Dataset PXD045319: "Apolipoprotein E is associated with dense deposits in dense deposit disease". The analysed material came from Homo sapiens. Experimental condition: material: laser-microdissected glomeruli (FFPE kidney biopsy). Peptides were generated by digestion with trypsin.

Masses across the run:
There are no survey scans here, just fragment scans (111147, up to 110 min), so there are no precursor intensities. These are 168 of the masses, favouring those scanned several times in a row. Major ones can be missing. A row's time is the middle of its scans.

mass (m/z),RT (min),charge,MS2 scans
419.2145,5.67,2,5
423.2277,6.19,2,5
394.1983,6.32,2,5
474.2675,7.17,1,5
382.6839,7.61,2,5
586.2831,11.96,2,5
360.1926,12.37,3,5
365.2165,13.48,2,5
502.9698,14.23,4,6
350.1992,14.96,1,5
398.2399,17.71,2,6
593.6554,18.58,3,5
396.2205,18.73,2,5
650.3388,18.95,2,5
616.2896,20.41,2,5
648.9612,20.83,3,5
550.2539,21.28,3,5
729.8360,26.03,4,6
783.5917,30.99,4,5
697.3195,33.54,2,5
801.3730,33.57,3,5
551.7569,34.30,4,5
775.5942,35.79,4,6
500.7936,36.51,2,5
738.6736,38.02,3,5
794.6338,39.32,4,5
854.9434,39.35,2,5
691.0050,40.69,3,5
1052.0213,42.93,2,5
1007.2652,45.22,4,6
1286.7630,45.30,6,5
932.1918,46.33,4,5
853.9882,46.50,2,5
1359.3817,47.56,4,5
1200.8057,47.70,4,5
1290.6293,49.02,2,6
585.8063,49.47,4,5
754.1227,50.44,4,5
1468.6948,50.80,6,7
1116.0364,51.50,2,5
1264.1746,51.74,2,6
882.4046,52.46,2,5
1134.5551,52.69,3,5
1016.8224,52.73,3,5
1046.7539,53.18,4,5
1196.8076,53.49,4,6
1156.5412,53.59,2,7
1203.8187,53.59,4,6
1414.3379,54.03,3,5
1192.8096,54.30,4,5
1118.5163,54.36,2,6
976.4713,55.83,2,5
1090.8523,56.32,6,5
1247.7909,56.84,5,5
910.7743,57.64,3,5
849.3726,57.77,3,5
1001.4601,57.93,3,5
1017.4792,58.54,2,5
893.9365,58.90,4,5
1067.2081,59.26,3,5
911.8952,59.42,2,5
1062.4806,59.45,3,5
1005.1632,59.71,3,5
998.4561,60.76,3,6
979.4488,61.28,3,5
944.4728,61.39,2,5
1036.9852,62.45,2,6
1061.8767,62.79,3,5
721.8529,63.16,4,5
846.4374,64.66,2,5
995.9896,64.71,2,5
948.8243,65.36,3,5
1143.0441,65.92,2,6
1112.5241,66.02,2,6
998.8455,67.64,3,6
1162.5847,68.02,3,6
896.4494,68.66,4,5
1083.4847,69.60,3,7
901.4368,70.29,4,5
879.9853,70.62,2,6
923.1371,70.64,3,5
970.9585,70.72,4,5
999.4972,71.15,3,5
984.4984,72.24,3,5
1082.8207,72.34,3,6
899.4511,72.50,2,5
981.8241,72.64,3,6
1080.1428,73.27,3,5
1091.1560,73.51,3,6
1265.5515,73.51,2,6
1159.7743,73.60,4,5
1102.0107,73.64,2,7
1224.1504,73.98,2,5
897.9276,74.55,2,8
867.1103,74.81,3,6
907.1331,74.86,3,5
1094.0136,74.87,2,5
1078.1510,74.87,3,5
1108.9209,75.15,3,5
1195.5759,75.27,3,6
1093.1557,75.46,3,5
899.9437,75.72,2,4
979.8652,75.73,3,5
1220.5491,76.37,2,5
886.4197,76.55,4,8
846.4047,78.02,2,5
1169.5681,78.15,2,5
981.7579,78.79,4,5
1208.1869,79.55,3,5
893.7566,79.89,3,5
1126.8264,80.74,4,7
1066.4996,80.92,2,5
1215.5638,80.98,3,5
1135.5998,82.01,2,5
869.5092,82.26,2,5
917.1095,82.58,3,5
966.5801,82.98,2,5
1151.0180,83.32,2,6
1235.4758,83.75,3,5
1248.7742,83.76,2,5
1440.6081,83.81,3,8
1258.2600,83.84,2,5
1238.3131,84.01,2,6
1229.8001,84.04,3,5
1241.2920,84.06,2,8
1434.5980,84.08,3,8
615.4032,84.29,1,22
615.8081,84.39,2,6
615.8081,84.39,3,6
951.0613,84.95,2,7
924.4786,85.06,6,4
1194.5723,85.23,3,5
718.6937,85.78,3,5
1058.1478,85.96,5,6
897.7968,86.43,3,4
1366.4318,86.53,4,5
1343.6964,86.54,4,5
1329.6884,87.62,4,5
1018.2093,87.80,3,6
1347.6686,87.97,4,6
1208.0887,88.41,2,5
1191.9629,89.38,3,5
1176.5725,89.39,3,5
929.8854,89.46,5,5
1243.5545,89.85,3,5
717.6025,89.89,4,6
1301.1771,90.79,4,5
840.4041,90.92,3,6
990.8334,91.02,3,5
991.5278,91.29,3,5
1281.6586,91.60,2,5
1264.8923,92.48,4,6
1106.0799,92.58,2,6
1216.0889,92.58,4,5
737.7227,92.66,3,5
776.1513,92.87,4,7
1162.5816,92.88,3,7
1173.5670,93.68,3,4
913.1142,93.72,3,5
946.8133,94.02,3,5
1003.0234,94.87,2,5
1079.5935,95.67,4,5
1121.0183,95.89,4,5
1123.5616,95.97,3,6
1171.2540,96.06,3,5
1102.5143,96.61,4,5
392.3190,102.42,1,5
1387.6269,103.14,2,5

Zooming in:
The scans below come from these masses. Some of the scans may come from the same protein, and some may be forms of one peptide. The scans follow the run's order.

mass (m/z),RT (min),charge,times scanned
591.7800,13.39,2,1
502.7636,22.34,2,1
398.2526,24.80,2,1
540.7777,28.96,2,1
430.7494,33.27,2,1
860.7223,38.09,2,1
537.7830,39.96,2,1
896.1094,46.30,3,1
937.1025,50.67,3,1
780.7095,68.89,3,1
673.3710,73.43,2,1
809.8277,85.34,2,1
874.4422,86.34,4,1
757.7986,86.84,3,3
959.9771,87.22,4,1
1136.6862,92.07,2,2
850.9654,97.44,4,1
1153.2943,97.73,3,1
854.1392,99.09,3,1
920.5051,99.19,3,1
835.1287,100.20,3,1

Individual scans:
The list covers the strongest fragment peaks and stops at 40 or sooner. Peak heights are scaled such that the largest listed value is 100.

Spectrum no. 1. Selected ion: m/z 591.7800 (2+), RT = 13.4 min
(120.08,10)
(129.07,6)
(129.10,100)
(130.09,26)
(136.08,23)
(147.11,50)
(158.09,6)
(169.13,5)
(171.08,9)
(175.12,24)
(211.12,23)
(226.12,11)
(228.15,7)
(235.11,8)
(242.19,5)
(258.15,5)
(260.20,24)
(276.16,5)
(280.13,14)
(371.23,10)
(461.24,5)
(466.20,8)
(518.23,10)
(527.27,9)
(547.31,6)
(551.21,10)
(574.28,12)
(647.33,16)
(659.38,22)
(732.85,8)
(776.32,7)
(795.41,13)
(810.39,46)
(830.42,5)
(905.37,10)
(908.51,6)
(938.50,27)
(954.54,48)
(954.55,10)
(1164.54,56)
Peak assignments:
129.10	y1-H2O+
130.09	y1-NH3+
136.08	immonium Y
147.11	y1+
242.19	y2-H2O+
260.20	y2+
371.23	y3-H2O+
461.24	y7-NH3++
518.23	b4-H2O+
647.33	y5+
776.32	b6-H2O+
810.39	y6+
905.37	b7-H2O+
938.50	y7+
Putative peptide: EDKYEEEIK (0.99)

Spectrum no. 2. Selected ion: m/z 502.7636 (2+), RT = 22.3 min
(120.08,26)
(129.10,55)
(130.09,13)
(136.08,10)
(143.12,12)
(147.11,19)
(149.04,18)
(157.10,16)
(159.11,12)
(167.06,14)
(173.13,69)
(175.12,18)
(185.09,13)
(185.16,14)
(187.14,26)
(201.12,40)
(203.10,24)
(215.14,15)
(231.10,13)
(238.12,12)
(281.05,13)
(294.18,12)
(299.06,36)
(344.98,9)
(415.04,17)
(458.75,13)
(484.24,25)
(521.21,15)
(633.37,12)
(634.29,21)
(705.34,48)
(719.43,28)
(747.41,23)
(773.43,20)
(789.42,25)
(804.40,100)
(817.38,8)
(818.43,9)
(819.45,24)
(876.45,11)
Peak assignments:
173.13	a2+
175.12	y1+
201.12	b2+
521.21	y4+
634.29	y5+
705.34	y6+
804.40	y7+
Putative peptide: TVVALC(cam)GQ(deam)R (0.98)

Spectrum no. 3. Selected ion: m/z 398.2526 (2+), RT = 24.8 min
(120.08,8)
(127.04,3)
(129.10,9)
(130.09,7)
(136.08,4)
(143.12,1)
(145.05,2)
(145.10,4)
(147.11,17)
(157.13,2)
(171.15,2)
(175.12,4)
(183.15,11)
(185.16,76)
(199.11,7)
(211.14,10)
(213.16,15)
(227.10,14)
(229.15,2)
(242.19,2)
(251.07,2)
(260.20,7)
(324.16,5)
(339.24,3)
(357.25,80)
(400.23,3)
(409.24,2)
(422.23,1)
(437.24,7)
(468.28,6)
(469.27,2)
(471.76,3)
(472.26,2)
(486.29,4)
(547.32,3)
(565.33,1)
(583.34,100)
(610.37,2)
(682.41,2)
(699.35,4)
Peak assignments:
129.10	y1-H2O+
130.09	y1-NH3+
147.11	y1+
183.15	int. PL-CO
185.16	a2+
199.11	int. PE-CO
211.14	int. PL
213.16	b2+
227.10	int. PE
242.19	y2-H2O+
260.20	y2+
324.16	int. PEP
339.24	y3-H2O+
357.25	y3+
468.28	y4-H2O+
469.27	y4-NH3+
486.29	y4+
565.33	y5-H2O+
583.34	y5+
682.41	y6+
Putative peptide: IVPEPLK (0.99)

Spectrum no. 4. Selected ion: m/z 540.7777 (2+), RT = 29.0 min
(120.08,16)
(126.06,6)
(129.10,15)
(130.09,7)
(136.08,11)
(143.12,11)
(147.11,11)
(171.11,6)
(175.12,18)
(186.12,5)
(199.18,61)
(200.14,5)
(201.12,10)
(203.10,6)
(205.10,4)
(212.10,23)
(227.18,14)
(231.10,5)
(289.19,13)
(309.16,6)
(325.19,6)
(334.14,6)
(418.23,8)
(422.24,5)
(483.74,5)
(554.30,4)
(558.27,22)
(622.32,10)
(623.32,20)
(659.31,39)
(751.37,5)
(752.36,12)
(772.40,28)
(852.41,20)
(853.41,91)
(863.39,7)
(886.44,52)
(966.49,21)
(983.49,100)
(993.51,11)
Peak assignments:
136.08	immonium Y
175.12	y1+
212.10	int. PN
309.16	b3+
325.19	int. PNL
422.24	b4+
483.74	y8-NH3++
558.27	y4+
659.31	y5+
772.40	y6+
886.44	y7+
983.49	y8+
Putative peptide: PPNLTGYYR (0.99)
Likely co-fragmented peptide: IITEGFEAAK [z=2] - y1+ 147.11, b2+ 227.18, y3+ 289.19, y4+ 418.23, y6+ 622.32, y8+ 852.41

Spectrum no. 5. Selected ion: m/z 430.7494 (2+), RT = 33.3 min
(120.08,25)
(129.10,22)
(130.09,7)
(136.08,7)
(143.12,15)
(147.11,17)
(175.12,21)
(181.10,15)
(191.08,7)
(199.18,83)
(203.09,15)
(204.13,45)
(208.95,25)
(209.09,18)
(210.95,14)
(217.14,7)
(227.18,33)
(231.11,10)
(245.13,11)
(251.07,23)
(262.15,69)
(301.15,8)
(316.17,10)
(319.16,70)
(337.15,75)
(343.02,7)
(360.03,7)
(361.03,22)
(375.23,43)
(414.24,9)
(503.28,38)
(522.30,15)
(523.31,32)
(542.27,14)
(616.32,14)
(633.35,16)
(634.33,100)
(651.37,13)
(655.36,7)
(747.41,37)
Peak assignments:
129.10	y1-H2O+
130.09	y1-NH3+
147.11	y1+
199.18	a2+
203.09	int. MA
204.13	y2+
227.18	b2+
301.15	y3-H2O+
316.17	int. LMA
319.16	y3+
414.24	y4-H2O+
503.28	y5+
634.33	y6+
747.41	y7+
Putative peptide: ILMAIN(deam)GK (0.99)

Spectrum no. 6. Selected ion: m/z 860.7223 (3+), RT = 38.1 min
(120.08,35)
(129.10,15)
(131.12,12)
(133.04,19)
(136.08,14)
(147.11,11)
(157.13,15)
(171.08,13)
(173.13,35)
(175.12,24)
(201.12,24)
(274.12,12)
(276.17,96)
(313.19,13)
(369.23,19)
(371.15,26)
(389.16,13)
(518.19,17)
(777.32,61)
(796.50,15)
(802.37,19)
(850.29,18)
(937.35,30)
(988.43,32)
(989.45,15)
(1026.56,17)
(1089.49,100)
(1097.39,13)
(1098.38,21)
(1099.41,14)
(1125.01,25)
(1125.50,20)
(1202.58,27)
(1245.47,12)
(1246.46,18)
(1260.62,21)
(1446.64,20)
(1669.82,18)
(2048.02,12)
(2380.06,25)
Peak assignments:
129.10	y1-H2O+
136.08	immonium Y
147.11	y1+
173.13	a2+
201.12	b2+
1089.49	y17++
1125.01	y18++
2380.06	y19+
Putative peptide: SLMASEEEYSTK(ac)EDKYEEEIK (0.15) or SLMASEEEYSTKEDK(ac)YEEEIK (0.15)
Same sequence; the site is what is uncertain.

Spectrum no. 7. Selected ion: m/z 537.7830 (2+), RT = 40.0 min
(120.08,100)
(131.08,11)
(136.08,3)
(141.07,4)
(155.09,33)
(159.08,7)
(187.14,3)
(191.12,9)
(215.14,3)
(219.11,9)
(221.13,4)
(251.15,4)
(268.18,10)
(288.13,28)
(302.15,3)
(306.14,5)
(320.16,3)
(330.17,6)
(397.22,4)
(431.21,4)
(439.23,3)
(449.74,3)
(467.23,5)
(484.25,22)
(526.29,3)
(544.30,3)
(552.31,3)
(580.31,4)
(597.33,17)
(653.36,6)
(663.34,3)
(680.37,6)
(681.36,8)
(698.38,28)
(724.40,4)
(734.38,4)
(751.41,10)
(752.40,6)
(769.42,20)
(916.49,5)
Peak assignments:
120.08	immonium F
131.08	a2+
141.07	b2-H2O+
159.08	b2+
288.13	b3-H2O+
306.14	b3+
449.74	y8-H2O++
751.41	y7-H2O+
752.40	y7-NH3+
769.42	y7+
916.49	y8+
Putative peptide: ASFPPLETGR (0.60)

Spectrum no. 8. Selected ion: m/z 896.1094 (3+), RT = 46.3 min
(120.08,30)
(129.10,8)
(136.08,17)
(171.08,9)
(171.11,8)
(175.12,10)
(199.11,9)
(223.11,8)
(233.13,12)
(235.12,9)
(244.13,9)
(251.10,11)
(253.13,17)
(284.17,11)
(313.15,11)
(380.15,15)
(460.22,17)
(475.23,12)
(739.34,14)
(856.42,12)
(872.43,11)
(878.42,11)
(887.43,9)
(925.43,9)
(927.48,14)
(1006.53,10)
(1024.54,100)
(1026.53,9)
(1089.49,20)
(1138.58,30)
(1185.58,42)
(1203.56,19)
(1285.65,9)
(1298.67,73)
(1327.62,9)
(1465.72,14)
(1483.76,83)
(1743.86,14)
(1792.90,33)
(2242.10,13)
Peak assignments:
120.08	immonium F
129.10	y1-H2O+
136.08	immonium Y
171.11	int. AV
199.11	int. PT
223.11	b5++
284.17	y2+
313.15	b3-H2O+
460.22	int. PTFN
739.34	b9-H2O+
856.42	b10+
872.43	y16++
925.43	b11-H2O+
927.48	y9+
1006.53	y10-H2O+
1024.54	y10+
1138.58	y11+
1203.56	b13+
1285.65	y12+
1465.72	y14-H2O+
1483.76	y14+
1743.86	y16+
2242.10	y22+
Putative peptide: (fo)-SSKGGPGSAVSPYPTFNPSSDVAALHK (0.15) or SSK(fo)GGPGSAVSPYPTFNPSSDVAALHK (0.10)
Same sequence; the site is what is uncertain.

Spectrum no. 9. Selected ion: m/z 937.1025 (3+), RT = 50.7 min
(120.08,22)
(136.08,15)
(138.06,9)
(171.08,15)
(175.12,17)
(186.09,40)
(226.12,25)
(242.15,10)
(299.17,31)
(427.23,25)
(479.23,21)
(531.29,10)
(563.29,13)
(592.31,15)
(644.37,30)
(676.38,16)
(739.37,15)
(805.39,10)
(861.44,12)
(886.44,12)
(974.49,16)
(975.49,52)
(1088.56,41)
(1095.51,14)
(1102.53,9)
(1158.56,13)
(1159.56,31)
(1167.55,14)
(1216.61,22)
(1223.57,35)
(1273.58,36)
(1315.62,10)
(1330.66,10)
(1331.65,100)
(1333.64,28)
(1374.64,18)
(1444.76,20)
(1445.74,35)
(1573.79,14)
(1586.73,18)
Peak assignments:
120.08	immonium F
226.12	int. AGP
479.23	y4+
563.29	b6+
592.31	y5+
676.38	b7+
739.37	y6+
886.44	y7+
1095.51	b11+
1158.56	y10+
1223.57	b13+
1273.58	y11+
1374.64	y12+
1586.73	y14+
Putative peptide: HTGPGILSM(ox)ANAGPN(deam)TN(deam)GSQFFIC(cam)TAK (0.65) or HTGPGILSM(ox)ANAGPN(deam)TNGSQ(deam)FFIC(cam)TAK (0.15)
Same sequence; the site is what is uncertain.

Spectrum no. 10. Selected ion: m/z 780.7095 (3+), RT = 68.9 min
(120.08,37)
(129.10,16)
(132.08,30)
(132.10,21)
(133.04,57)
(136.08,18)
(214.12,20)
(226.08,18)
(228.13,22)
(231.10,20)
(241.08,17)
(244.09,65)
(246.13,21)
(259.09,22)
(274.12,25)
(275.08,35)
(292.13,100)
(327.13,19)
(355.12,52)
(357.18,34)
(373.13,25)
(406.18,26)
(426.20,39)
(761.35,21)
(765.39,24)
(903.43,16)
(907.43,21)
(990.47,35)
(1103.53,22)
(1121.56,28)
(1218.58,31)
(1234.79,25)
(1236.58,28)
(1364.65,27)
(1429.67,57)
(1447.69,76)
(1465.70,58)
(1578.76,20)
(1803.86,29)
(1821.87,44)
Peak assignments:
132.10	y1+
133.04	immonium C(cam)
214.12	int. NV
226.08	int. EN-H2O
228.13	int. LN
231.10	a2+
241.08	b2-H2O+
244.09	int. EN
259.09	b2+
274.12	y2-H2O+
292.13	y2+
355.12	b3-H2O+
357.18	int. LDQ
373.13	b3+
406.18	y3+
761.35	b7-H2O+
907.43	b8+
990.47	b9-H2O+
1103.53	b10-H2O+
1121.56	b10+
1218.58	b11-H2O+
1236.58	b11+
1364.65	b12+
1447.69	b13-H2O+
1465.70	b13+
1578.76	b14+
1803.86	b16-H2O+
1821.87	b16+
Putative peptide: EENVGLHQTLDQTLNELNC(cam)I (0.99)

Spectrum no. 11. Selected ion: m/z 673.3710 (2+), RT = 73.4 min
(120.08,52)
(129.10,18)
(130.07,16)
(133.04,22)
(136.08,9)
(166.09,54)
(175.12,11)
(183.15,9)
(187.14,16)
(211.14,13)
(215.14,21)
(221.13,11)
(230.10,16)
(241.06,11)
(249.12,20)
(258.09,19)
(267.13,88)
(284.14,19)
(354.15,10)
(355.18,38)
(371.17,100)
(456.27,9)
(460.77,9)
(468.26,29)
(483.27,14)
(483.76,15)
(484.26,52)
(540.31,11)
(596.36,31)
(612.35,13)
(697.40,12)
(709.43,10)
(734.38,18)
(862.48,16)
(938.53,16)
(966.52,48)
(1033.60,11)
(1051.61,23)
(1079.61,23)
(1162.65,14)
Peak assignments:
120.08	immonium F
133.04	a1+
166.09	y1+
183.15	int. PL-CO
187.14	int. LT-CO
211.14	int. PL
215.14	int. LT
230.10	a2+
249.12	y2-H2O+
258.09	b2+
267.13	y2+
284.14	int. PW
355.18	int. PWA
371.17	b3+
456.27	a4+
468.26	int. PWAL
483.27	int. KPWA
483.76	b8++
484.26	b4+
540.31	b9++
612.35	b5+
734.38	y6+
862.48	y7+
938.53	a8+
966.52	b8+
1051.61	a9+
1079.61	b9+
1162.65	b10-H2O+
Putative peptide: C(cam)PLLKPWALTF (0.99)

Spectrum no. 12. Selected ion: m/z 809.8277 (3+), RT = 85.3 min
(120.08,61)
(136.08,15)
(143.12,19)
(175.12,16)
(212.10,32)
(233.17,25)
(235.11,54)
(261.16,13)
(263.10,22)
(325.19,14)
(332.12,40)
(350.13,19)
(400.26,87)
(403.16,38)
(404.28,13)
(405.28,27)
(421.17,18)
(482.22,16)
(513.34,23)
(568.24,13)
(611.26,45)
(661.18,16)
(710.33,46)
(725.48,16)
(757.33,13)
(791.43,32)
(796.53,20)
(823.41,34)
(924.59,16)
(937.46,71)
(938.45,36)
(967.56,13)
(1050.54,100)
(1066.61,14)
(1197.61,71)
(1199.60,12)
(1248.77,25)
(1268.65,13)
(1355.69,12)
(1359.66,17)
Peak assignments:
400.26	y3+
513.34	y4+
725.48	y6+
796.53	y7+
924.59	y8+
967.56	b11+
1066.61	b12+
1248.77	y11+
Putative peptide: LLGGVTIAQGGVLPNIQAVLLPKK(fo) (0.20) or LLGGVTIAQGGVLPNIQAVLLPK(fo)K (0.15)
Same sequence; the site is what is uncertain.

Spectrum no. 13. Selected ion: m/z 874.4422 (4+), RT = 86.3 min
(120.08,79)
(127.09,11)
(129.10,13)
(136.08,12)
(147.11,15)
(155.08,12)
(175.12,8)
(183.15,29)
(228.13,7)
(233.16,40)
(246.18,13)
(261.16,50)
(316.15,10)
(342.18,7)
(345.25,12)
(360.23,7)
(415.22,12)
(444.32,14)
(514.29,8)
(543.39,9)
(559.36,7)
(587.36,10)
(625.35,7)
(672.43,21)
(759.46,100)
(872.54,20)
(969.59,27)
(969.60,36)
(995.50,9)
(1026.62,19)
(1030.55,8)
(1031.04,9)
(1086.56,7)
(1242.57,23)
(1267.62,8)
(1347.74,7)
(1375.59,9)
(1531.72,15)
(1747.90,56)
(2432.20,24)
Peak assignments:
120.08	immonium F
127.09	int. GP-CO
129.10	y1-H2O+
147.11	y1+
155.08	int. GP
228.13	int. LN
233.16	a2+
246.18	y2+
261.16	b2+
316.15	int. SEV
342.18	int. GGLN
345.25	y3+
360.23	b3+
415.22	int. SEVV
444.32	y4+
543.39	y5+
559.36	a6+
587.36	b6+
672.43	y6+
759.46	y7+
872.54	y8+
969.59	y9+
1026.62	y10+
1030.55	y19++
1347.74	y13+
2432.20	y22+
Putative peptide: LFVGGLNFNTDEQALEDHFSSFGPISEVVVVK (0.99)

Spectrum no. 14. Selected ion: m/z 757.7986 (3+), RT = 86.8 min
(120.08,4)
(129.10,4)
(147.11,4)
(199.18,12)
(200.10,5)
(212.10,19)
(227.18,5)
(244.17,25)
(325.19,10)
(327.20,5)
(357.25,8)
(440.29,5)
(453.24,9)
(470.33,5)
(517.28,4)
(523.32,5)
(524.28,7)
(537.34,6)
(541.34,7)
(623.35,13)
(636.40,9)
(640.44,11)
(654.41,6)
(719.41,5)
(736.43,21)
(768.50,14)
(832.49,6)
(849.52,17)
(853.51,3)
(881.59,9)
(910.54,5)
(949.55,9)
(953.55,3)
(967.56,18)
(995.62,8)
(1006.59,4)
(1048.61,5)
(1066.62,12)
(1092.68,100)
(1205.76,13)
Peak assignments:
129.10	y1-H2O+
147.11	y1+
199.18	a2+
200.10	int. AQ
212.10	int. PN
227.18	b2+
244.17	y2+
325.19	int. LPN
327.20	int. LGGV
357.25	y3+
440.29	b5+
453.24	int. PNIQ
470.33	y4+
523.32	b6-H2O+
524.28	int. PNIQA
541.34	b6+
623.35	int. PNIQAV
636.40	b7-H2O+
640.44	y6+
654.41	b7+
768.50	y7+
853.51	b9+
881.59	y8+
910.54	b10+
949.55	b11-H2O+
967.56	b11+
995.62	y9+
1048.61	b12-H2O+
1066.62	b12+
1092.68	y10+
1205.76	y11+
Putative peptide: LLGGVTIAQGGVLPNIQAVLLPK (0.99)

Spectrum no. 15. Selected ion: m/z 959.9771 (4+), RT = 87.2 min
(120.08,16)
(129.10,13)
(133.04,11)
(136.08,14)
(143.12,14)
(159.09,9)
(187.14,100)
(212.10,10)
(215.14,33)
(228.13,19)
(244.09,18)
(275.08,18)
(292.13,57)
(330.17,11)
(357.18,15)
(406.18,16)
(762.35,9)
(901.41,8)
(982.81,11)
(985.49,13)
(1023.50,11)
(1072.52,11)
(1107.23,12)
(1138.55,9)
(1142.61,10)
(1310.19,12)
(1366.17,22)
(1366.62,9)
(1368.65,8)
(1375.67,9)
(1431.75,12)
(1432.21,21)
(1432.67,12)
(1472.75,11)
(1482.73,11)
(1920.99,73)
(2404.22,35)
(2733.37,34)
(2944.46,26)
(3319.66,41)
Peak assignments:
133.04	immonium C(cam)
143.12	immonium K(ac)
187.14	a2+
215.14	b2+
228.13	int. LN
244.09	int. EN
275.08	int. NC(cam)
292.13	y2+
330.17	b3+
357.18	int. LDQ
406.18	y3+
762.35	y6+
1138.55	b20++
1472.75	b26-H2O++
2404.22	b21+
2733.37	b24+
2944.46	b26-H2O+
Putative peptide: TIDDLEEK(ac)LAQAKEENVGLHQTLDQTLNELNC(cam)I (0.25) or TIDDLEEKLAQAK(ac)EENVGLHQTLDQTLNELNC(cam)I (0.10)
Same sequence; the site is what is uncertain.

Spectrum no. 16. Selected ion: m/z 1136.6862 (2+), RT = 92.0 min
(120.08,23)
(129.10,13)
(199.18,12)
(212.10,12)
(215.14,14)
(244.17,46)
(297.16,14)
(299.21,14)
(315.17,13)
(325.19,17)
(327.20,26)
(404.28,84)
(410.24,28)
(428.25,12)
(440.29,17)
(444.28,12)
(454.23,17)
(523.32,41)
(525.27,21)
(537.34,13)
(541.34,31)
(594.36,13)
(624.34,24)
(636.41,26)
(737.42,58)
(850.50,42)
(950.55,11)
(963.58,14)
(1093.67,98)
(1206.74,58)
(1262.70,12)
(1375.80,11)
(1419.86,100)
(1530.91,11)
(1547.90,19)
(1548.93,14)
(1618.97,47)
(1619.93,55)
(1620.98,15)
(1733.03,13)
Peak assignments:
129.10	y1-H2O+
199.18	a2+
215.14	int. TI
244.17	y2+
315.17	int. GGVT
327.20	int. LGGV
440.29	b5+
454.23	int. PN(deam)IQ
523.32	b6-H2O+
525.27	int. PN(deam)IQA
541.34	b6+
624.34	int. PN(deam)IQAV
636.41	b7-H2O+
1093.67	y10+
1206.74	y11+
1419.86	y14+
1530.91	y15-NH3+
1547.90	y15+
1618.97	y16+
Putative peptide: LLGGVTIAQGGVLPN(deam)IQAVLLPK (0.50) or LLGGVTIAQGGVLPNIQ(deam)AVLLPK (0.35)
Same sequence; the site is what is uncertain.

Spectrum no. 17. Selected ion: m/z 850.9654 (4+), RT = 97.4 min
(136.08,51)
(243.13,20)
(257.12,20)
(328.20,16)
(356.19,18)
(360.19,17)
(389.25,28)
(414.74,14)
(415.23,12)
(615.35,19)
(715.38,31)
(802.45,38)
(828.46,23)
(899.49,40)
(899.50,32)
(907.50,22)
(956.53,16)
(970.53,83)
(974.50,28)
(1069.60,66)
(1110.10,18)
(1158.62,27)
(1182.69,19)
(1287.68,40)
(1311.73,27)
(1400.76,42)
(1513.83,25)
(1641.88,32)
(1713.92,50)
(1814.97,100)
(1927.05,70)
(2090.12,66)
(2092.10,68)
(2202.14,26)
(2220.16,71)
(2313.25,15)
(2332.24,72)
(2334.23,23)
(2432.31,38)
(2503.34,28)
Peak assignments:
136.08	immonium Y
243.13	int. LE
257.12	int. NAA
328.20	a5+
356.19	b5+
360.19	int. PVY
389.25	y3+
615.35	int. PVYLAA
715.38	b8+
802.45	y7+
828.46	b9+
899.50	b10+
907.50	y17++
970.53	b11+
1069.60	b12+
1110.10	y20++
1182.69	b13+
1311.73	b14+
1641.88	y15+
1927.05	y18+
2090.12	y19+
2202.14	y20-NH3+
2332.24	y21+
Putative peptide: VGAGAPVYLAAVLEYLTAEILELAGNAARDNKK (0.90)

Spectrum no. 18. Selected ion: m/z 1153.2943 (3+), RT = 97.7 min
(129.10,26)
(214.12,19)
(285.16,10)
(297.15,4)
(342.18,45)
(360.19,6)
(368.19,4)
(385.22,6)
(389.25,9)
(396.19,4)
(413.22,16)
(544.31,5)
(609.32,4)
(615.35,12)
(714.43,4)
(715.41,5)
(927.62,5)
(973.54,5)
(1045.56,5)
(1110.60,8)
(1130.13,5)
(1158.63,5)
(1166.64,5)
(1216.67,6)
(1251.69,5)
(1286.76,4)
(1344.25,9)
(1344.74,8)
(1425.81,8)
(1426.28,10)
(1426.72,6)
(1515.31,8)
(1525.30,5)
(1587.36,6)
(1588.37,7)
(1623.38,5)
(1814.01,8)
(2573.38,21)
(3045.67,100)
Peak assignments:
129.10	a1+
214.12	b2+
285.16	b3+
297.15	int. AGAP
342.18	b4+
360.19	int. PVY
385.22	a5+
389.25	y3+
413.22	b5+
544.31	int. PVYLA
609.32	b7+
615.35	int. PVYLAA
1045.56	y19++
1166.64	y21++
1251.69	y23++
1587.36	y30++
1814.01	y17+
2573.38	y24+
3045.67	y28+
Putative peptide: (cam)-VGAGAPVYLAAVLEYLTAEILELAGNAARDNKK (0.40)

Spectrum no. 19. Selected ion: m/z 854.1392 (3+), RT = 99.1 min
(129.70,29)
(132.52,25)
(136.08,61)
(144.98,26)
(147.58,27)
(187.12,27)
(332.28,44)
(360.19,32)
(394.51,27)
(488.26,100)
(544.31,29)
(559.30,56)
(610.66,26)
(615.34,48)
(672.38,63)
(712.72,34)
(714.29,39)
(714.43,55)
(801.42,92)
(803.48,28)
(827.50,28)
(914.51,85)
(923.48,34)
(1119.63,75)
Peak assignments:
136.08	immonium Y
360.19	b3+
488.26	y5+
544.31	b5+
559.30	y6+
672.38	y7+
714.43	b7+
801.42	y8+
827.50	b8+
914.51	y9+
Putative peptide: PVYLAAVLEYLTAEILELAGNAAR (0.90)

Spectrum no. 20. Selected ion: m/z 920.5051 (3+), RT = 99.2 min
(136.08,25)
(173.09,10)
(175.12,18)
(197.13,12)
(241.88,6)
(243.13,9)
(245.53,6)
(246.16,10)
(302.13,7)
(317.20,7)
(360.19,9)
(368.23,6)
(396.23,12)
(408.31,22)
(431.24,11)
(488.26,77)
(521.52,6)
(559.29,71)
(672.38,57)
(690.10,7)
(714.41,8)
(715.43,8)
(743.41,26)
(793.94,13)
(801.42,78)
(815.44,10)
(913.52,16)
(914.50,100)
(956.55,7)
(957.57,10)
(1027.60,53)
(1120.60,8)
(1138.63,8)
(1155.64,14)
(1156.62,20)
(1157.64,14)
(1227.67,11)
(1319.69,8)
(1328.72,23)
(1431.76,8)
Against scan 19, the neutral mass is about 199.10 Da heavier. The peaks in common include scan 19's y5+, y8+ and y9+. Shifted by that mass: that scan's b3+ to 559.29 (b6+ here), b5+ to 743.41 (b8+ here), b7+ to 913.52 (b10+ here).
Peak assignments:
136.08	immonium Y
173.09	int. TA
175.12	y1+
197.13	int. PV
243.13	int. LE
246.16	y2+
302.13	int. TAE
317.20	y3+
396.23	b5+
431.24	y4+
488.26	y5+
559.29	b6+
672.38	b7+
743.41	b8+
793.94	y15-H2O++
801.42	y8+
913.52	b10+
914.50	y9+
1027.60	y10+
1138.63	y11-H2O+
1155.64	b12+
1156.62	y11+
1227.67	y12+
1328.72	y13+
1431.76	b14+
Putative peptide: AGAPVYLAAVLEYLTAEILELAGNAAR (0.99)

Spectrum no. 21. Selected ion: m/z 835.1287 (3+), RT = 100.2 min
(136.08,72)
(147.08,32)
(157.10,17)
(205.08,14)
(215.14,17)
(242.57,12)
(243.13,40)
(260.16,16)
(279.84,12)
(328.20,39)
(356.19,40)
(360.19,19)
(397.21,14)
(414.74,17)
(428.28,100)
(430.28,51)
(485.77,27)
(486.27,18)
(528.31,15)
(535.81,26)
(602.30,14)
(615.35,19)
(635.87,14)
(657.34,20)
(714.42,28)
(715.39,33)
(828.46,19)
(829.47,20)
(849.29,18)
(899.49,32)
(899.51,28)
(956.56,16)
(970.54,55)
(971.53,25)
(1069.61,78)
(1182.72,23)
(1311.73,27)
Compared with scan 17, this peptide measures about 897.47 Da lighter. Shared peaks include that scan's b5+, b9+, b10+, b11+, b12+ and b14+.
Peak assignments:
136.08	immonium Y
147.08	y2+
157.10	b2+
260.16	y3+
328.20	a5+
356.19	b5+
360.19	int. PVY
615.35	int. PVYLAA
828.46	b9+
829.47	b9+ 13C
899.49	b10+
970.54	b11+
1069.61	b12+
1311.73	b14+
Putative peptide: VGAGAPVYLAAVLEYLTAEILELAG (0.90)

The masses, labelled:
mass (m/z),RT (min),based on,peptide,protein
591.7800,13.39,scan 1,EDKYEEEIK,TPM4 (or a close relative)
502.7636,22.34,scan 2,TVVALC(cam)GQ(deam)R,CD151
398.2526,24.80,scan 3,IVPEPLK,MAP6
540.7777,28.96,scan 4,PPNLTGYYR,RBP5
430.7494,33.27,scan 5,ILMAIN(deam)GK,PGRMC1
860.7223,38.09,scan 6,SLMASEEEYSTK(ac)EDKYEEEIK (only a guess),"a variant or close relative of TPM4, if the peptide is right"
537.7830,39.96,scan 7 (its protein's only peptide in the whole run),ASFPPLETGR (uncertain),"NRG1, if the peptide is right (rests on one peptide)"
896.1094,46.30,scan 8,(fo)-SSKGGPGSAVSPYPTFNPSSDVAALHK (only a guess),"ANXA1, if the peptide is right"
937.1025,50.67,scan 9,HTGPGILSM(ox)ANAGPN(deam)TN(deam)GSQFFIC(cam)TAK (site uncertain),PPIA
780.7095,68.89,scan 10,EENVGLHQTLDQTLNELNC(cam)I,TPM4
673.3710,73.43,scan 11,C(cam)PLLKPWALTF,ALDOA
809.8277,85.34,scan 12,LLGGVTIAQGGVLPNIQAVLLPKK(fo) (only a guess),"H2AX (or a close relative), if the peptide is right"
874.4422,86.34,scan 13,LFVGGLNFNTDEQALEDHFSSFGPISEVVVVK,RBM3
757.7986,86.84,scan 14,LLGGVTIAQGGVLPNIQAVLLPK,H2AX (or a close relative)
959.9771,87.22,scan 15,TIDDLEEK(ac)LAQAKEENVGLHQTLDQTLNELNC(cam)I (only a guess),"TPM4, if the peptide is right"
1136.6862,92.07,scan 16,LLGGVTIAQGGVLPN(deam)IQAVLLPK (site uncertain),H2AX (or a close relative)
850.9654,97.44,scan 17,VGAGAPVYLAAVLEYLTAEILELAGNAARDNKK,H2AX (or a close relative)
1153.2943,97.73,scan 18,(cam)-VGAGAPVYLAAVLEYLTAEILELAGNAARDNKK (only a guess),"H2AX (or a close relative), if the peptide is right"
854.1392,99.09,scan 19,PVYLAAVLEYLTAEILELAGNAAR,H2AX (or a close relative)
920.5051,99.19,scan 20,AGAPVYLAAVLEYLTAEILELAGNAAR,H2AX (or a close relative)
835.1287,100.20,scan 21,VGAGAPVYLAAVLEYLTAEILELAG,H2AX (or a close relative)

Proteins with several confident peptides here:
- Scans 1 and 10: 2 peptides of Tropomyosin alpha-4 chain (TPM4, P67936). These scans cover residues 182-190 and 229-248 of its 248 residues. 1 of the peptides could also come from a close relative. Scans 6 and 15 may belong here too.
- Scans 14, 16, 17, 19, 20 and 21: 5 peptides of Histone H2AX (H2AX, P16104). These scans cover residues 44-76 and 97-119 of its 143 residues. Each could also come from a close relative. Scans 12 and 18 may belong here too.